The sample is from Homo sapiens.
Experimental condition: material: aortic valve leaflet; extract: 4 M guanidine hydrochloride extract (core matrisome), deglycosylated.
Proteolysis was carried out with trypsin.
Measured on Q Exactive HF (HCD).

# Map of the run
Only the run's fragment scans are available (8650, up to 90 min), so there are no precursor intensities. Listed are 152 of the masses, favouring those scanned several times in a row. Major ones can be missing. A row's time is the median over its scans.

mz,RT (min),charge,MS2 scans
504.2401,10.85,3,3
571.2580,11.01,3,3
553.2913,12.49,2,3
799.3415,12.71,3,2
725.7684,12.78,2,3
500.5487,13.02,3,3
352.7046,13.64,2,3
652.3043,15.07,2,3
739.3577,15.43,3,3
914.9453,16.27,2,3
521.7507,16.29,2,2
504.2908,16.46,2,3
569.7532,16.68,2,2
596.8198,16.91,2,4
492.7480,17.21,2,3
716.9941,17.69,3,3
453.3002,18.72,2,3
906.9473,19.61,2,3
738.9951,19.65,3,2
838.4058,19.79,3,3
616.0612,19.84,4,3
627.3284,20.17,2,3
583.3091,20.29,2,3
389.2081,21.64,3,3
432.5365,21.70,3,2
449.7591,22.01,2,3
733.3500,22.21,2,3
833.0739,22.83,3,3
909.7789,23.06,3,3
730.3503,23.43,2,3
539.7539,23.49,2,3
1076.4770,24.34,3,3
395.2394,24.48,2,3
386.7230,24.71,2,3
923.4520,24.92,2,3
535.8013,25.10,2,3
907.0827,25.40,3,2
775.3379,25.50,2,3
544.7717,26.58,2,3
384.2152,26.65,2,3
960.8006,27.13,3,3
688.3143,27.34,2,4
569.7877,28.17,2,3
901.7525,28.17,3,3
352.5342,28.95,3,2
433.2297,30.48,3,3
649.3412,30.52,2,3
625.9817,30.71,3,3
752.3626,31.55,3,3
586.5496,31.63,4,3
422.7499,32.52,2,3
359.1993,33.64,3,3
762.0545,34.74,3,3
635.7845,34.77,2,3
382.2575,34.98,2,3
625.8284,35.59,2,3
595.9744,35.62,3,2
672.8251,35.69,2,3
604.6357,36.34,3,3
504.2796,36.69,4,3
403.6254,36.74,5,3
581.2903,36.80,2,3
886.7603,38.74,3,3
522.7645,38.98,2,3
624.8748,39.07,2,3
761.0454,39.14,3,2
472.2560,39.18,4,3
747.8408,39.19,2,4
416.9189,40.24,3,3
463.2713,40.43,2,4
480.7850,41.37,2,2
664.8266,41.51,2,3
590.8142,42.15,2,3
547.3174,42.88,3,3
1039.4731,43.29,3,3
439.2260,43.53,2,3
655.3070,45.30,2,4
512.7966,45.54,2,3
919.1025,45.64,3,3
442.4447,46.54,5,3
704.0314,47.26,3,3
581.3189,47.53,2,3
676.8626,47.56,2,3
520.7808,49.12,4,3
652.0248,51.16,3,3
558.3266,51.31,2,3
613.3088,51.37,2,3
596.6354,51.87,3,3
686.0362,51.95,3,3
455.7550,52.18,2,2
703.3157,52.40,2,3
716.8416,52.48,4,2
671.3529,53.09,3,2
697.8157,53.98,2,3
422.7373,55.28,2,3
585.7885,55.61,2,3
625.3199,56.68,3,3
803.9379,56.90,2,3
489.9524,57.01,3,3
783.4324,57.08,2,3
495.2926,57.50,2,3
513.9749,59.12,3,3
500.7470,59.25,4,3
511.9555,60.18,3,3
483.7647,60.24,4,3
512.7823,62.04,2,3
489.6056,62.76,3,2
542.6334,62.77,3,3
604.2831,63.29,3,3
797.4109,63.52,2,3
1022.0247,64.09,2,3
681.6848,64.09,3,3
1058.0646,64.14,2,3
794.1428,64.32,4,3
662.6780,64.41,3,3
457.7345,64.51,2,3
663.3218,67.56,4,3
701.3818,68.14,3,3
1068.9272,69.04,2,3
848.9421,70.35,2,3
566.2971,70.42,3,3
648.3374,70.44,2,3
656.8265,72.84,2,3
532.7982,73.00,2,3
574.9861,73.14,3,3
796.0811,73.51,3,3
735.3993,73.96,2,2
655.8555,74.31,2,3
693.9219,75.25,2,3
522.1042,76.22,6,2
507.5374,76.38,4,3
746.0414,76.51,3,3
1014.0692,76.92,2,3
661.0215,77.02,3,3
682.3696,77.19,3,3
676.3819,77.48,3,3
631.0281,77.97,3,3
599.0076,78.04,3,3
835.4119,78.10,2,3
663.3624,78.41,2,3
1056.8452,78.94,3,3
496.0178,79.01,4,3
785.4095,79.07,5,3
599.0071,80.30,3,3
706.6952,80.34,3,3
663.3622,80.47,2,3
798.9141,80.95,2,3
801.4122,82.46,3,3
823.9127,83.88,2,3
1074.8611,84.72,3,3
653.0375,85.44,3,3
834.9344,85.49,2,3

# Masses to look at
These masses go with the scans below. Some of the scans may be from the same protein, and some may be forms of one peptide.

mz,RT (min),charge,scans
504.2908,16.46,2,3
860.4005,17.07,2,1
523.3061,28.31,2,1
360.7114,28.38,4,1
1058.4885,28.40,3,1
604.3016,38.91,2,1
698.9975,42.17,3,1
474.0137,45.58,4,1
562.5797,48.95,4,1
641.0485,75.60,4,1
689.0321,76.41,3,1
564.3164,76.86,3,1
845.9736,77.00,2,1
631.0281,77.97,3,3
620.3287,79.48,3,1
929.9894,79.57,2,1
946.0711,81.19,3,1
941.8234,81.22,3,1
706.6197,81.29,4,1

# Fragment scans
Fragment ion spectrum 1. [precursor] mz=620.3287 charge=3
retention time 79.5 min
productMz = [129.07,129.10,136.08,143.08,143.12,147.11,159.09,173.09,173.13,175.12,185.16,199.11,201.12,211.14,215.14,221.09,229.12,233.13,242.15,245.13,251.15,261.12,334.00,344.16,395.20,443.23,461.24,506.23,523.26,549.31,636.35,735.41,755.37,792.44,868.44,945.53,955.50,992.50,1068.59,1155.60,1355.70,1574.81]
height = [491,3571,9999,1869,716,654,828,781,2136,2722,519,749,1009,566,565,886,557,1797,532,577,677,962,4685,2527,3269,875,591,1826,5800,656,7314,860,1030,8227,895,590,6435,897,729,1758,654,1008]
Best match: AATPYTVSIYGVIQGYR - 99%
Ions assigned:
y1 +R 175.12
y3 +GY 395.20
y4 +Q 523.26
y5 +I 636.35
y6 +V 735.41
y7 +G 792.44
y8 +Y 955.50
y9 +I 1068.59
b2 +AA 143.08
y4-17 506.23
int AT 173.09
int TV-28 173.13
int TP 199.11
int TV 201.12
int YG 221.09
int PY-28 233.13
int IQ 242.15
int PY 261.12
int PYTV 461.24
imm. Y 136.08

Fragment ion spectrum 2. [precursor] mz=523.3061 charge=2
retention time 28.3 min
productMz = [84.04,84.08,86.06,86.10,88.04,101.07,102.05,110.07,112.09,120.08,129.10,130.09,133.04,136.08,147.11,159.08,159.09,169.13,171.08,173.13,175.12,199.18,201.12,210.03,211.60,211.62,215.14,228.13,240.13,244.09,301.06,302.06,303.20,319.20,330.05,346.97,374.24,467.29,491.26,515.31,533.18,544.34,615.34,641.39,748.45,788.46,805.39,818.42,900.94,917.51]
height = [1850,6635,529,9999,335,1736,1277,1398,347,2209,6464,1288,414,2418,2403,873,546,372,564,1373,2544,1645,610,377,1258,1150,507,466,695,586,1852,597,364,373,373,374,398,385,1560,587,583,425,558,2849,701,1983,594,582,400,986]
Best match: KEFPGLAGVK - 99%
Ions assigned:
y1 +K 147.11
y3 +GV 303.20
y4 +A 374.24
y6 +GL 544.34
y7 +P 641.39
y8 +F 788.46
y9 +E 917.51
y1-18 129.10
y1-17 130.09
b2-18 240.13
int AGV 228.13
imm. E-18 84.04
imm. K-17 84.08
imm. L/I 86.10
imm. E 102.05
imm. F 120.08

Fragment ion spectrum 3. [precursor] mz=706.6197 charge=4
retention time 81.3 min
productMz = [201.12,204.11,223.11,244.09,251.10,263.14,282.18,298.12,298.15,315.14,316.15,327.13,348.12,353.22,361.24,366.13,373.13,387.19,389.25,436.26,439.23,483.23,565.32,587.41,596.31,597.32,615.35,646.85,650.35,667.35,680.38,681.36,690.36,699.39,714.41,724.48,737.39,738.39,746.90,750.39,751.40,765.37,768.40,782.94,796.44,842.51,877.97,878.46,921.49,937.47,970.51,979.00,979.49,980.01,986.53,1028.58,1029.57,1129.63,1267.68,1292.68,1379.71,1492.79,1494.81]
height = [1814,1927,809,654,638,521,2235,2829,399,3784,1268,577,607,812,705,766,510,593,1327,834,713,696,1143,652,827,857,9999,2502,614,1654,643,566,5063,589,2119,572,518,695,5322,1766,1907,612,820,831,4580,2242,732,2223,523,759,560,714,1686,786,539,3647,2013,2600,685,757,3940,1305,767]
Best match: WQPAIATVDSYVISYTGEKVPEITR - 99%
Ions assigned:
y3 +ITR 389.25
y5 +PE 615.35
y6 +V 714.41
y7 +K 842.51
y9 +GE 1028.58
y10 +T 1129.63
y10(2+) 565.32
y11 +Y 1292.68
y11(2+) 646.85
y12 +S 1379.71
y12(2+) 690.36
y13 +I 1492.79
y13(2+) 746.90
y14(2+) +V 796.44
y15(2+) +Y 877.97
y16(2+) +S 921.49
y17(2+) +D 979.00
b2 +WQ 315.14
b4 +PA 483.23
b5 +I 596.31
b6 +A 667.35
b7 +T 768.40
y12-18(2+) 681.36
y13-17(2+) 738.39
b2-17 298.12
b7-18 750.39
int TV 201.12
int SY-28 223.11
int SY 251.10
int YV 263.14
int PAI 282.18
int TVD 316.15
int PAIA 353.22
int ATVD 387.19
Another precursor seems to contribute: ADGEYWLGLQNM[+15.9949]HLLTLK, 3+, precursor 706.70. Ions: b3 244.09, y3 361.24, b4 373.13, y5 587.41

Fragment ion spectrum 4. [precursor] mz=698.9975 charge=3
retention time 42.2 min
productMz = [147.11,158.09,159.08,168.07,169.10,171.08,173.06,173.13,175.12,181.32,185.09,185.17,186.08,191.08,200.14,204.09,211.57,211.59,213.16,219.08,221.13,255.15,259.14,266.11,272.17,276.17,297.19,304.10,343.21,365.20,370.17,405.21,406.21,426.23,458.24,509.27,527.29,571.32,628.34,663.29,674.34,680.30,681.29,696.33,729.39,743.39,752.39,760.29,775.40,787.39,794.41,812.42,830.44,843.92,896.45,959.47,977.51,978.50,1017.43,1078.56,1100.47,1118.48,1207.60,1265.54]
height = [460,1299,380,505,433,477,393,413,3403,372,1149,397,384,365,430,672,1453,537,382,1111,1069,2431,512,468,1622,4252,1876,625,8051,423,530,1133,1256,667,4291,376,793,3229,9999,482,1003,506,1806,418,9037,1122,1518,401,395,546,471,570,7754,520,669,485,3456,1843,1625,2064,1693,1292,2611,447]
Best match: GDMSSNPAKETFTTGLDAPR - 99%
Ions assigned:
y1 +R 175.12
y2 +P 272.17
y3 +A 343.21
y4 +D 458.24
y5 +L 571.32
y6 +G 628.34
y7 +T 729.39
y7(2+) 365.20
y8 +T 830.44
y9 +F 977.51
y10 +T 1078.56
y11 +E 1207.60
y14(2+) +PAK 752.39
y17(2+) +SSN 896.45
b2 +GD 173.06
b3 +M 304.10
b8 760.29
b10 +KE 1017.43
b11 +T 1118.48
b12 +F 1265.54
y1-17 158.09
y2-17 255.15
y8-18 812.42
y14-18(2+) 743.39
y16-18(2+) 843.92
b11-18 1100.47
int TG 159.08
int PA 169.10
int MS-28 191.08
int AK 200.14
int MS 219.08
int PAK 297.19
int SNPA 370.17
int PAKE 426.23

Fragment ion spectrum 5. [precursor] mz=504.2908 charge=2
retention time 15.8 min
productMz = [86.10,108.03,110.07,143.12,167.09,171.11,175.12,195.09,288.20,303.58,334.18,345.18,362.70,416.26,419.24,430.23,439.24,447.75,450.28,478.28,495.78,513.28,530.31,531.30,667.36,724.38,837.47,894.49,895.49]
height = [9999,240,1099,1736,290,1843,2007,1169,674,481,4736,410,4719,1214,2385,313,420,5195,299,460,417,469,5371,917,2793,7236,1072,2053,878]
Best match: LGLGHNQIR - 99%
Ions assigned:
y1 +R 175.12
y2 +I 288.20
y3 +Q 416.26
y4 +N 530.31
y5 +H 667.36
y5(2+) 334.18
y6 +G 724.38
y6(2+) 362.70
y7 +L 837.47
y7(2+) 419.24
y8 +G 894.49
y8(2+) 447.75
b2 +LG 171.11
b5 +LGH 478.28
y4-17 513.28
y8-17(2+) 439.24
a2 143.12
a5 450.28
precursor-17(2+) 495.78
int GH-28 167.09
int GH 195.09
imm. L/I 86.10
imm. H 110.07

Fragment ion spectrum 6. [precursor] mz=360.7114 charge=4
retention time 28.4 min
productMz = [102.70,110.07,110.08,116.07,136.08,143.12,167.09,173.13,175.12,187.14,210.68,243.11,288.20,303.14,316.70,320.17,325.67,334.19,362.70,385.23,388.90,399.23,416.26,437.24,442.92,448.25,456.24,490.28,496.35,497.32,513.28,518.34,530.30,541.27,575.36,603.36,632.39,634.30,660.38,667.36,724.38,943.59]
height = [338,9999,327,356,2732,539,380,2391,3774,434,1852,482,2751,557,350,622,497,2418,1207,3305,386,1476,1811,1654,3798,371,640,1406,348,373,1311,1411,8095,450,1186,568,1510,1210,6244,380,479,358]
Relative to scan 5, the neutral mass is about 432.25 Da heavier. Recurring here: scan 5's y1, y2, y3, y4, y5, y5(2+), y6 and y6(2+). Moved by the same mass: that scan's b2 to 603.36 (b5 here).
Best match: LYRLGLGHNQIR - 99%
Ions assigned:
y1 +R 175.12
y2 +I 288.20
y3 +Q 416.26
y4 +N 530.30
y5 +H 667.36
y5(2+) 334.19
y6 +G 724.38
y6(2+) 362.70
y11(3+) 442.92
b5 603.36
y4-17 513.28
y5-17(2+) 325.67
a5 575.36
int NQ 243.11
int YR 320.17
int YRLG 490.28
imm. H 110.07
imm. Y 136.08

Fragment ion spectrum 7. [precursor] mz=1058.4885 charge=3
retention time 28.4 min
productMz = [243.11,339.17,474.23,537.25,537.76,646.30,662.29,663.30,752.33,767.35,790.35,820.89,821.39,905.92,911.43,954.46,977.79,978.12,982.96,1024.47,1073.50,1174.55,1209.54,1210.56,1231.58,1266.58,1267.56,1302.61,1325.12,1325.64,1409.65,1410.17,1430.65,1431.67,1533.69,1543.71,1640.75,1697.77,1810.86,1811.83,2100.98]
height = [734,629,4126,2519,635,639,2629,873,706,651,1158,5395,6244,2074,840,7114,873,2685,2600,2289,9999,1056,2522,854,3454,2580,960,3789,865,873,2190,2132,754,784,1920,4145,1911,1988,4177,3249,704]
Best match: GGAGP[+15.9949]P[+15.9949]GP[+15.9949]EGGKGAAGPP[+15.9949]GPP[+15.9949]GAAGTP[+15.9949]GLQGMP[+15.9949]GER - 40%
Ions assigned:
y4 474.23
y6 +GM 662.29
y7 +Q 790.35
y10 +P[+15.9949]GL 1073.50
y10(2+) 537.25
y11 +T 1174.55
y12 +G 1231.58
y13 +A 1302.61
y15 +GA 1430.65
y16 +P[+15.9949] 1543.71
y17 +P 1640.75
y17(2+) 820.89
y18 +G 1697.77
y19 +P[+15.9949] 1810.86
y19(2+) 905.92
y20(2+) +P 954.46
y21(2+) +G 982.96
y31(2+) 1409.65
b4 243.11
b15 1209.54
b16 +G 1266.58
b19 +PP[+15.9949]G 1533.69
b19(2+) 767.35
b26 2100.98
y17(2+) iso1 821.39

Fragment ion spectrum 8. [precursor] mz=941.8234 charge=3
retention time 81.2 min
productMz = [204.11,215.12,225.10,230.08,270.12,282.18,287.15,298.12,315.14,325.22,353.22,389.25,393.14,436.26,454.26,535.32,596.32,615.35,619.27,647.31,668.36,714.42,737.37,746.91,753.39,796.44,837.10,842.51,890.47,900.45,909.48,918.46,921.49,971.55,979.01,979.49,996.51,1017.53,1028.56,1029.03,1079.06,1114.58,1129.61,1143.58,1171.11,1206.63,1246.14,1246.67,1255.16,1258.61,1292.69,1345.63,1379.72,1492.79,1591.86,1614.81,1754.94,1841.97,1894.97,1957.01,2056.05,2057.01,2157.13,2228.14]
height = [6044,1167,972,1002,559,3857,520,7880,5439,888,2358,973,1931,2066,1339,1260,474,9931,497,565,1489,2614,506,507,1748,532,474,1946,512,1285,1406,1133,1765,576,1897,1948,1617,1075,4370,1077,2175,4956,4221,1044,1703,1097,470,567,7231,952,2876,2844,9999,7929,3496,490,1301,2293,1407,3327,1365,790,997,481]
The same neutral mass as scan 3, at another charge and at about the same time. Shared peaks include scan 3's y10, y11, y12, y13, y13(2+), y14(2+), y16(2+) and y17(2+).
Best match: WQPAIATVDSYVISYTGEKVPEITR - 99%
Ions assigned:
y3 +ITR 389.25
y5 +PE 615.35
y6 +V 714.42
y7 +K 842.51
y8 +E 971.55
y9 +G 1028.56
y10 +T 1129.61
y11 +Y 1292.69
y12 +S 1379.72
y13 +I 1492.79
y13(2+) 746.91
y14 +V 1591.86
y14(2+) 796.44
y15 +Y 1754.94
y16 +S 1841.97
y16(2+) 921.49
y17 +D 1957.01
y17(2+) 979.01
y18 +V 2056.05
y19 +T 2157.13
y19(2+) 1079.06
y20 +A 2228.14
y20(2+) 1114.58
y21(2+) +I 1171.11
y22(2+) +A 1206.63
y23(2+) +P 1255.16
b2 +WQ 315.14
b5 +PAI 596.32
y23-18(2+) 1246.14
y23-17(2+) 1246.67
b2-17 298.12
a2 287.15
int PAI 282.18
int PAIA 353.22
int EKVP 454.26

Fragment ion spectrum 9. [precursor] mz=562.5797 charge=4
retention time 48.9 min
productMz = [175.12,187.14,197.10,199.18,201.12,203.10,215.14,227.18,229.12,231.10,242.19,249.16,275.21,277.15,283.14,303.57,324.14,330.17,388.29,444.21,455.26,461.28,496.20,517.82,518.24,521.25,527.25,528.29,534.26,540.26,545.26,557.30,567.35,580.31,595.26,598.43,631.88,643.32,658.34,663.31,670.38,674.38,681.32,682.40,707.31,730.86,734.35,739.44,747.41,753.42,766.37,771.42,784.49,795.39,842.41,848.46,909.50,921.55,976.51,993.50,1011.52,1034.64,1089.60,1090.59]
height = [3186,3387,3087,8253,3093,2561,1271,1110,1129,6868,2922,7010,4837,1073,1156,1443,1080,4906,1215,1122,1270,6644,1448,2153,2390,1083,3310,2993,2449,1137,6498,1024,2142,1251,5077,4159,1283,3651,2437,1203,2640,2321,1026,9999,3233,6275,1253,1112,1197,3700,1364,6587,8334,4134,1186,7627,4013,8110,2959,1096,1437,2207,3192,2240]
Best match: LIKEGETITEVIHGEPIIKK - 99%
Ions assigned:
y2 +KK 275.21
y3 +I 388.29
y5 +PI 598.43
y7 +GE 784.49
y8 +H 921.55
y8(2+) 461.28
y9 +I 1034.64
y9(2+) 517.82
y10(2+) +V 567.35
y11(2+) +E 631.88
y12(2+) +T 682.40
y18(3+) 674.38
b2 +LI 227.18
b6 670.38
b7 +T 771.42
b7-18 753.42
a2 199.18
int TEV 330.17
int KEGE 444.21

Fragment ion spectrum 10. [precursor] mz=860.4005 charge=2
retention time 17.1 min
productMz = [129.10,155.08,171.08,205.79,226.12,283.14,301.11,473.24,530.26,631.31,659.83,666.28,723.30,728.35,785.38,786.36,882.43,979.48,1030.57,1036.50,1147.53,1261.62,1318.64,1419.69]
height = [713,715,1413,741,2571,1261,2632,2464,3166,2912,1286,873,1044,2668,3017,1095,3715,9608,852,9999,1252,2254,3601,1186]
Best match: NGETGPQGPPGPTGPGGDK - 99%
Ions assigned:
y5 473.24
y6 +G 530.26
y7 +T 631.31
y8 +P 728.35
y9 +G 785.38
y10 +P 882.43
y11 +P 979.48
y12 +G 1036.50
y14 +PQ 1261.62
y15 +G 1318.64
y15(2+) 659.83
y16 +T 1419.69
b3 +NGE 301.11
y1-18 129.10
y13-17 1147.53
b7-18 666.28
b8-18 723.30
int GP 155.08
int PQ 226.12
int GPQ 283.14

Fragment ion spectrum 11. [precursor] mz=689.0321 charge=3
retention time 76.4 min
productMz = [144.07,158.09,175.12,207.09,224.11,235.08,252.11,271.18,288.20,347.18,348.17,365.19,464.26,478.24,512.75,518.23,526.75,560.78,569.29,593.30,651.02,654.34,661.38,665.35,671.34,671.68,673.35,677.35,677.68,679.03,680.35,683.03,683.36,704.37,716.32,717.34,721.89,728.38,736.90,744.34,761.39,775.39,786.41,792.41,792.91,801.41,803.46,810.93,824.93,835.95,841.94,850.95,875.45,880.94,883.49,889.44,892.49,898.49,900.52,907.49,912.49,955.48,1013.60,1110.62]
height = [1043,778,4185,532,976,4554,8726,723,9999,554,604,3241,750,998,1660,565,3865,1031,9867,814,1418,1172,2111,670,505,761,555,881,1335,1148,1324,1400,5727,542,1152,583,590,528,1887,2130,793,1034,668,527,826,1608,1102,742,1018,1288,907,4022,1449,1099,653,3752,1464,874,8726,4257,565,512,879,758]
Best match: unassigned

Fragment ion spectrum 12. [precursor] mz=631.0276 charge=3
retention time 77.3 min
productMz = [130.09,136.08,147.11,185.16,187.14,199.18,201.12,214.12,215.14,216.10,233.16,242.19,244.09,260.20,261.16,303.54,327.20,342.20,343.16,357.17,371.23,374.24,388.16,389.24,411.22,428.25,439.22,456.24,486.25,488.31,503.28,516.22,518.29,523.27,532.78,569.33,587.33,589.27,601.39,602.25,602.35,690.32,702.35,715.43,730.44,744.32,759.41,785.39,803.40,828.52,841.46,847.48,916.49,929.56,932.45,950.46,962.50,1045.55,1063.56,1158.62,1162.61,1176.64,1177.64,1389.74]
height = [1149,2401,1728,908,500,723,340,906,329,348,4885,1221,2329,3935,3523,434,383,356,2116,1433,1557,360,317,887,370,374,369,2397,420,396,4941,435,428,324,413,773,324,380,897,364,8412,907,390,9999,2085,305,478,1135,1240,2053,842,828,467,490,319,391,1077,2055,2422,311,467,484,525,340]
Best match: IFLKEVN[+0.9840]DTLLVNELK as its M+2 isotope - 50% / IFLKEVNDTLLVNELK as its M+3 isotope - 40%
Ions assigned for the first candidate:
y1 +K 147.11
y2 +L 260.20
y3 +E 389.24
y4 +N 503.28
y5 +V 602.35
y6 +L 715.43
y7 +L 828.52
y8 +T 929.56
b2 +IF 261.16
b3 +L 374.24
y1-17 130.09
y2-18 242.19
y3-18 371.23
y4-17 486.25
a2 233.16
int TL-28 187.14
int VN 214.12
int TL 215.14
int NE-28 216.10
int NE 244.09
int LVN 327.20
int VNE 343.16
int LVNE 456.24
int FLKE 518.29

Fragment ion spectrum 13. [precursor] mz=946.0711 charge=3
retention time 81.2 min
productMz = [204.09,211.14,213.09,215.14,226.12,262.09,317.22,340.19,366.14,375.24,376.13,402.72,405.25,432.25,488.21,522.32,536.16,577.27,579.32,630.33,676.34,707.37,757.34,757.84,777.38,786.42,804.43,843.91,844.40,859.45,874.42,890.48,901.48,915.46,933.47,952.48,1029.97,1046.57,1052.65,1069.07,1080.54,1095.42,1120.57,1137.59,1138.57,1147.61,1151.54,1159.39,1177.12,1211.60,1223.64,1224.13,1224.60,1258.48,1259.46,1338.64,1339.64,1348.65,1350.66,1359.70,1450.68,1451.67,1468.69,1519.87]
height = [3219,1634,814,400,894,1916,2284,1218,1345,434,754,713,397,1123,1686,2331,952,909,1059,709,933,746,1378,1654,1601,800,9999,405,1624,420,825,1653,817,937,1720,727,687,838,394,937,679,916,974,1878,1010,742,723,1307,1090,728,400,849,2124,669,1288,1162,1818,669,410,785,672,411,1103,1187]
Best match: NM[+15.9949]NC[+57.0215]IEMGGNPLENSGFEPGAFDGLK, carrying a sodium ion in place of a proton (+21.982 Da) at an undetermined site - 90%
Ions assigned:
y3 +GLK 317.22
y4 +D 432.25
y5 +F 579.32
y7 +GA 707.37
y8 +P 804.43
y8(2+) 402.72
y9 +E 933.47
y10 +F 1080.54
y12 +SG 1224.60
y13 +N 1338.64
y20(2+) 1029.97
b2 +NM[+15.9949] 262.09
b3 +N 376.13
b4 +C[+57.0215] 536.16
y8-18 786.42
y9-18 915.46
int PGA 226.12
int PGAFD 488.21
y13 iso1 1339.64

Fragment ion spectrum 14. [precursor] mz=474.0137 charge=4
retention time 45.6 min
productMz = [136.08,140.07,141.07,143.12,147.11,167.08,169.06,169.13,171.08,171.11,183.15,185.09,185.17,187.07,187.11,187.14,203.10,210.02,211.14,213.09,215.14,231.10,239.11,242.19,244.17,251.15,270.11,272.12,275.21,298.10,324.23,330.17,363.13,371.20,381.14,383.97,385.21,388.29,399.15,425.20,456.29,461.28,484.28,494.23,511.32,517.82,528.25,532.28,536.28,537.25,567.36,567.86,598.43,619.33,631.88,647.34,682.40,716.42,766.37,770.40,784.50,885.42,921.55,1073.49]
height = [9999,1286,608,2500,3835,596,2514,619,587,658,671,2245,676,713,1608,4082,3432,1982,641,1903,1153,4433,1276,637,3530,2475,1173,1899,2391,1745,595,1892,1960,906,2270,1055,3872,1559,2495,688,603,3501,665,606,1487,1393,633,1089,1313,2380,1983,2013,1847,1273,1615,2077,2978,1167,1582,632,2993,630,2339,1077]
Compared with scan 9, the neutral mass is about 354.26 Da lighter. Shared peaks include that scan's y5, y7, y8, y8(2+), y9(2+), y10(2+), y11(2+) and y12(2+).
Best match: EGETITEVIHGEPIIKK - 99%
Ions assigned:
y1 +K 147.11
y2 +K 275.21
y3 +I 388.29
y5 +PI 598.43
y7 +GE 784.50
y8 +H 921.55
y8(2+) 461.28
y9(2+) +I 517.82
y10(2+) +V 567.36
y11(2+) +E 631.88
y12(2+) +T 682.40
b2 +EG 187.07
b2-18 169.06
b3-18 298.10
b4-18 399.15
int PII 324.23
int TEV 330.17
y10(2+) iso1 567.86

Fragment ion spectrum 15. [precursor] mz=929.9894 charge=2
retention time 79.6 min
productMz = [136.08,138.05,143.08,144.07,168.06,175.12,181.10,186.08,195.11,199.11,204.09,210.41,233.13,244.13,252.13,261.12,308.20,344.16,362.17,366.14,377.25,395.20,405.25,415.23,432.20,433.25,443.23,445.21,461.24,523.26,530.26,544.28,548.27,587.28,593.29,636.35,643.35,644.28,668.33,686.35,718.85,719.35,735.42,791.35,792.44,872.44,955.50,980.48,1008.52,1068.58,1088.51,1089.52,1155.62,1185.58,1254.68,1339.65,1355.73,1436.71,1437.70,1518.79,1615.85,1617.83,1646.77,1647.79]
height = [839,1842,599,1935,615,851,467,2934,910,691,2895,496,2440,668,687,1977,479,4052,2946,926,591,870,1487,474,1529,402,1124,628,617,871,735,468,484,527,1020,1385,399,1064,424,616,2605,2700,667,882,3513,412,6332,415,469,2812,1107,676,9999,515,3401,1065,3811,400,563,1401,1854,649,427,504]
Same neutral mass as scan 1, at another charge and at about the same time. Shared peaks include scan 1's y1, y3, y4, y5, y6, y7, y8 and y9.
Best match: AATPYTVSIYGVIQGYR - 99%
Ions assigned:
y1 +R 175.12
y3 +GY 395.20
y4 +Q 523.26
y5 +I 636.35
y6 +V 735.42
y7 +G 792.44
y8 +Y 955.50
y9 +I 1068.58
y10 +S 1155.62
y11 +V 1254.68
y12 +T 1355.73
y13 +Y 1518.79
y14 +P 1615.85
b2 +AA 143.08
b3 +T 244.13
b6-18 587.28
b7-18 686.35
int TP-18 181.10
int TP 199.11
int PY-28 233.13
int PY 261.12
int TPY-18 344.16
int TPY 362.17
int PYTV 461.24
int PYTVS 548.27
imm. Y 136.08

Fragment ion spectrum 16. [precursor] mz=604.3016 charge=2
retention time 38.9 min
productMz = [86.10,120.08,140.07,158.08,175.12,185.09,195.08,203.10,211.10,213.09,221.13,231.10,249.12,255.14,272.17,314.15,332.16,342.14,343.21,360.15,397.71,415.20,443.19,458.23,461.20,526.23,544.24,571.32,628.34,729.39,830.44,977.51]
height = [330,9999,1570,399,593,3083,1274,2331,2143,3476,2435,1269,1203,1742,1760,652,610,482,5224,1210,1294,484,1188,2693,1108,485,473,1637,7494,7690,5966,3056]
Relative to scan 4, this peptide measures about 887.38 Da lighter. Recurring here: that scan's y2, y3, y4, y5, y6, y7, y8 and y9. Shifted by that mass: scan 4's b11 to 231.10 (b2 here).
Best match: ETFTTGLDAPR - 99%
Ions assigned:
y1 +R 175.12
y2 +P 272.17
y3 +A 343.21
y4 +D 458.23
y5 +L 571.32
y6 +G 628.34
y7 +T 729.39
y8 +T 830.44
y9 +F 977.51
b2 +ET 231.10
y2-17 255.14
b2-18 213.09
b3-18 360.15
b4-18 461.20
a2 203.10
int TF-28 221.13
int TF 249.12
imm. L/I 86.10
imm. F 120.08

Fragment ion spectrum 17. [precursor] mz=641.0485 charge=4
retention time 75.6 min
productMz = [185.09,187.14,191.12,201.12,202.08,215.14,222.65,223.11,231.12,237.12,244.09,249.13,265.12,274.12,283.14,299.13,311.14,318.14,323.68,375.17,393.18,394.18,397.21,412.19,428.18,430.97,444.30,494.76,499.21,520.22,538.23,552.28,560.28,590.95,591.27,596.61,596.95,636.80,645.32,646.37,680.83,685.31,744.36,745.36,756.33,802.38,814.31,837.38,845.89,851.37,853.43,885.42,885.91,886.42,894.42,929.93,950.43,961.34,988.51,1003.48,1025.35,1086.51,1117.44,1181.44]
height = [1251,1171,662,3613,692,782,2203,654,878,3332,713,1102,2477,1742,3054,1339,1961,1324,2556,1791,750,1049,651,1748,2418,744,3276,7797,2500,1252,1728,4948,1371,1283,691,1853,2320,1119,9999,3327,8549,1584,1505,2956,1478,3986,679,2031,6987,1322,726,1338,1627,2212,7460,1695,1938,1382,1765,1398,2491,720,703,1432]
Best match: GSFTYFAPSNEAWDNLDSDIRR - 99%
Ions assigned:
y3 +IRR 444.30
y3(2+) 222.65
y5 +SD 646.37
y5(2+) 323.68
y8 +NLD 988.51
y8(2+) 494.76
y9(2+) +D 552.28
y10(2+) +W 645.32
y11(2+) +A 680.83
y12(2+) +E 745.36
y13(2+) +N 802.38
y14(2+) +S 845.89
y15(2+) +P 894.42
y15(3+) 596.61
y16(2+) +A 929.93
y17(2+) +F 1003.48
b4 393.18
y6-17 744.36
y9-17 1086.51
y14-17(2+) 837.38
y15-18(2+) 885.42
y15-17(2+) 885.91
b3-18 274.12
b4-18 375.17
b5-18 538.23
b6-18 685.31
b7-18 756.33
precursor-17(4+) 636.80
int PS 185.09
int SN 202.08
int TY-28 237.12
int NE 244.09
int FT 249.13
int TY 265.12
int YF-28 283.14
int PSN 299.13
int YF 311.14
int FTY 412.19
int PSNE 428.18
int PSNEA 499.21
y15(3+) iso1 596.95
y15-17(2+) iso1 886.42

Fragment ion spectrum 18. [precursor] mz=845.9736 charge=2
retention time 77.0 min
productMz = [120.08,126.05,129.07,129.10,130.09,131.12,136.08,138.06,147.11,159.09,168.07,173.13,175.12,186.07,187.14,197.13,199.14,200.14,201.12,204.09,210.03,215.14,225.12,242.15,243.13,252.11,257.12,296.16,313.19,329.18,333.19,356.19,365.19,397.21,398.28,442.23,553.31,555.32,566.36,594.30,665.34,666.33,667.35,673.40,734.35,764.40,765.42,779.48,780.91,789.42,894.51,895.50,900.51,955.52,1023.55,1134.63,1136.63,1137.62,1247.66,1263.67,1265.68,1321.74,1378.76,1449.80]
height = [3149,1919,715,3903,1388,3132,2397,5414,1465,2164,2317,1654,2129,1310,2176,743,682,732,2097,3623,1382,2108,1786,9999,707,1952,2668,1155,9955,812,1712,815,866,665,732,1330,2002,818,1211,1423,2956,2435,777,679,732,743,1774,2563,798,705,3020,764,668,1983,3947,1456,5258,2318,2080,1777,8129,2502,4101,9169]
Best match: IQAIELEDLLRYSK - 99%
Ions assigned:
y1 +K 147.11
y3 +YS 397.21
y4 +R 553.31
y6 +LL 779.48
y7 +D 894.51
y8 +E 1023.55
y9 +L 1136.63
y10 +E 1265.68
y11 +I 1378.76
y12 +A 1449.80
b2 +IQ 242.15
b3 +A 313.19
b5 +IE 555.32
y1-18 129.10
y1-17 130.09
y10-18 1247.66
y13-17(2+) 780.91
b2-17 225.12
b3-17 296.16
b13-17(2+) 764.40
int IE-28 215.14
int IE 243.13
int QAIE 442.23
imm. Y 136.08

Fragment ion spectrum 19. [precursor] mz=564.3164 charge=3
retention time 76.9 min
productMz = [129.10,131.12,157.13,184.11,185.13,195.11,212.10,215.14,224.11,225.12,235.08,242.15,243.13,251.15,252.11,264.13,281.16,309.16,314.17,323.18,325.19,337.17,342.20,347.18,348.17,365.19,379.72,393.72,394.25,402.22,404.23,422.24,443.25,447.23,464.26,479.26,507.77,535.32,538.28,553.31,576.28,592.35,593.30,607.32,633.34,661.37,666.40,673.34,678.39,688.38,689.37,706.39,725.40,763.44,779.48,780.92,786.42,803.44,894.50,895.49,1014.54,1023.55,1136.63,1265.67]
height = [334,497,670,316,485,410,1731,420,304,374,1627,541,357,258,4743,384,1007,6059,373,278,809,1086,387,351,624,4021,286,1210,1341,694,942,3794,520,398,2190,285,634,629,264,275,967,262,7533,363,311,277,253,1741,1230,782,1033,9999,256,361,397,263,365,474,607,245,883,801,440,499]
Same neutral mass as scan 18, in a different charge state and at about the same time. Recurring here: that scan's b2, y4, y6, y7, y8, y9 and y10.
Best match: IQAIELEDLLRYSK - 90%
Ions assigned:
y4 553.31
y5 +L 666.40
y6 +L 779.48
y7 +D 894.50
y8 +E 1023.55
y9 +L 1136.63
y10 +E 1265.67
y10(2+) 633.34
y12(2+) +AI 725.40
b2 +IQ 242.15
y1-18 129.10
y5-17(2+) 325.19
y13-17(2+) 780.92
b2-17 225.12
b5-17 538.28

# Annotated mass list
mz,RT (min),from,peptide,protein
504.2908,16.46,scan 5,LGLGHNQIR,BGN
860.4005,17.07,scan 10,NGETGPQGPPGPTGPGGDK,COL3A1
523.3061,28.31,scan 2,KEFPGLAGVK,TXNDC5
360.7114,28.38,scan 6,LYRLGLGHNQIR,BGN
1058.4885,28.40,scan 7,GGAGP[+15.9949]P[+15.9949]GP[+15.9949]EGGKGAAGPP[+15.9949]GPP[+15.9949]GAAGTP[+15.9949]GLQGMP[+15.9949]GER (only a guess),"COL3A1, if the peptide is right"
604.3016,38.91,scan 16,ETFTTGLDAPR,TNC
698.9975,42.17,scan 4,GDMSSNPAKETFTTGLDAPR,TNC
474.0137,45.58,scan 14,EGETITEVIHGEPIIKK,POSTN
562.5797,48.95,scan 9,LIKEGETITEVIHGEPIIKK,POSTN
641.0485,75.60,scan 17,GSFTYFAPSNEAWDNLDSDIRR,POSTN
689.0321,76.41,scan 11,unknown,-
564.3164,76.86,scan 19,IQAIELEDLLRYSK,BGN
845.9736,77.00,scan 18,IQAIELEDLLRYSK,BGN
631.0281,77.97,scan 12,IFLKEVN[+0.9840]DTLLVNELK as its M+2 isotope (uncertain),POSTN
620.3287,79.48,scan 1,AATPYTVSIYGVIQGYR,TNC
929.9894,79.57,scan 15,AATPYTVSIYGVIQGYR,TNC
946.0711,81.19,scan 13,NM[+15.9949]NC[+57.0215]IEMGGNPLENSGFEPGAFDGLK with a sodium ion in place of a proton (+21.982 Da) (unlocalised),BGN
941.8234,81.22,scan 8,WQPAIATVDSYVISYTGEKVPEITR,TNC
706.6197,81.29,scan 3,WQPAIATVDSYVISYTGEKVPEITR,TNC

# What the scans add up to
- Scans 1, 3, 4, 8, 15 and 16: 4 peptides of Tenascin (TNC, P24821). These scans cover residues 878-897, 1136-1152 and 1819-1843 of its 2201 residues.
- Scans 5, 6, 13, 18 and 19: 4 peptides of Biglycan (BGN, P21810). These scans cover residues 184-209 and 241-266 of its 368 residues.
- Scans 9, 12, 14 and 17: 4 peptides of Periostin (POSTN, Q15063). These scans cover residues 130-151, 593-608 and 713-732 of its 836 residues.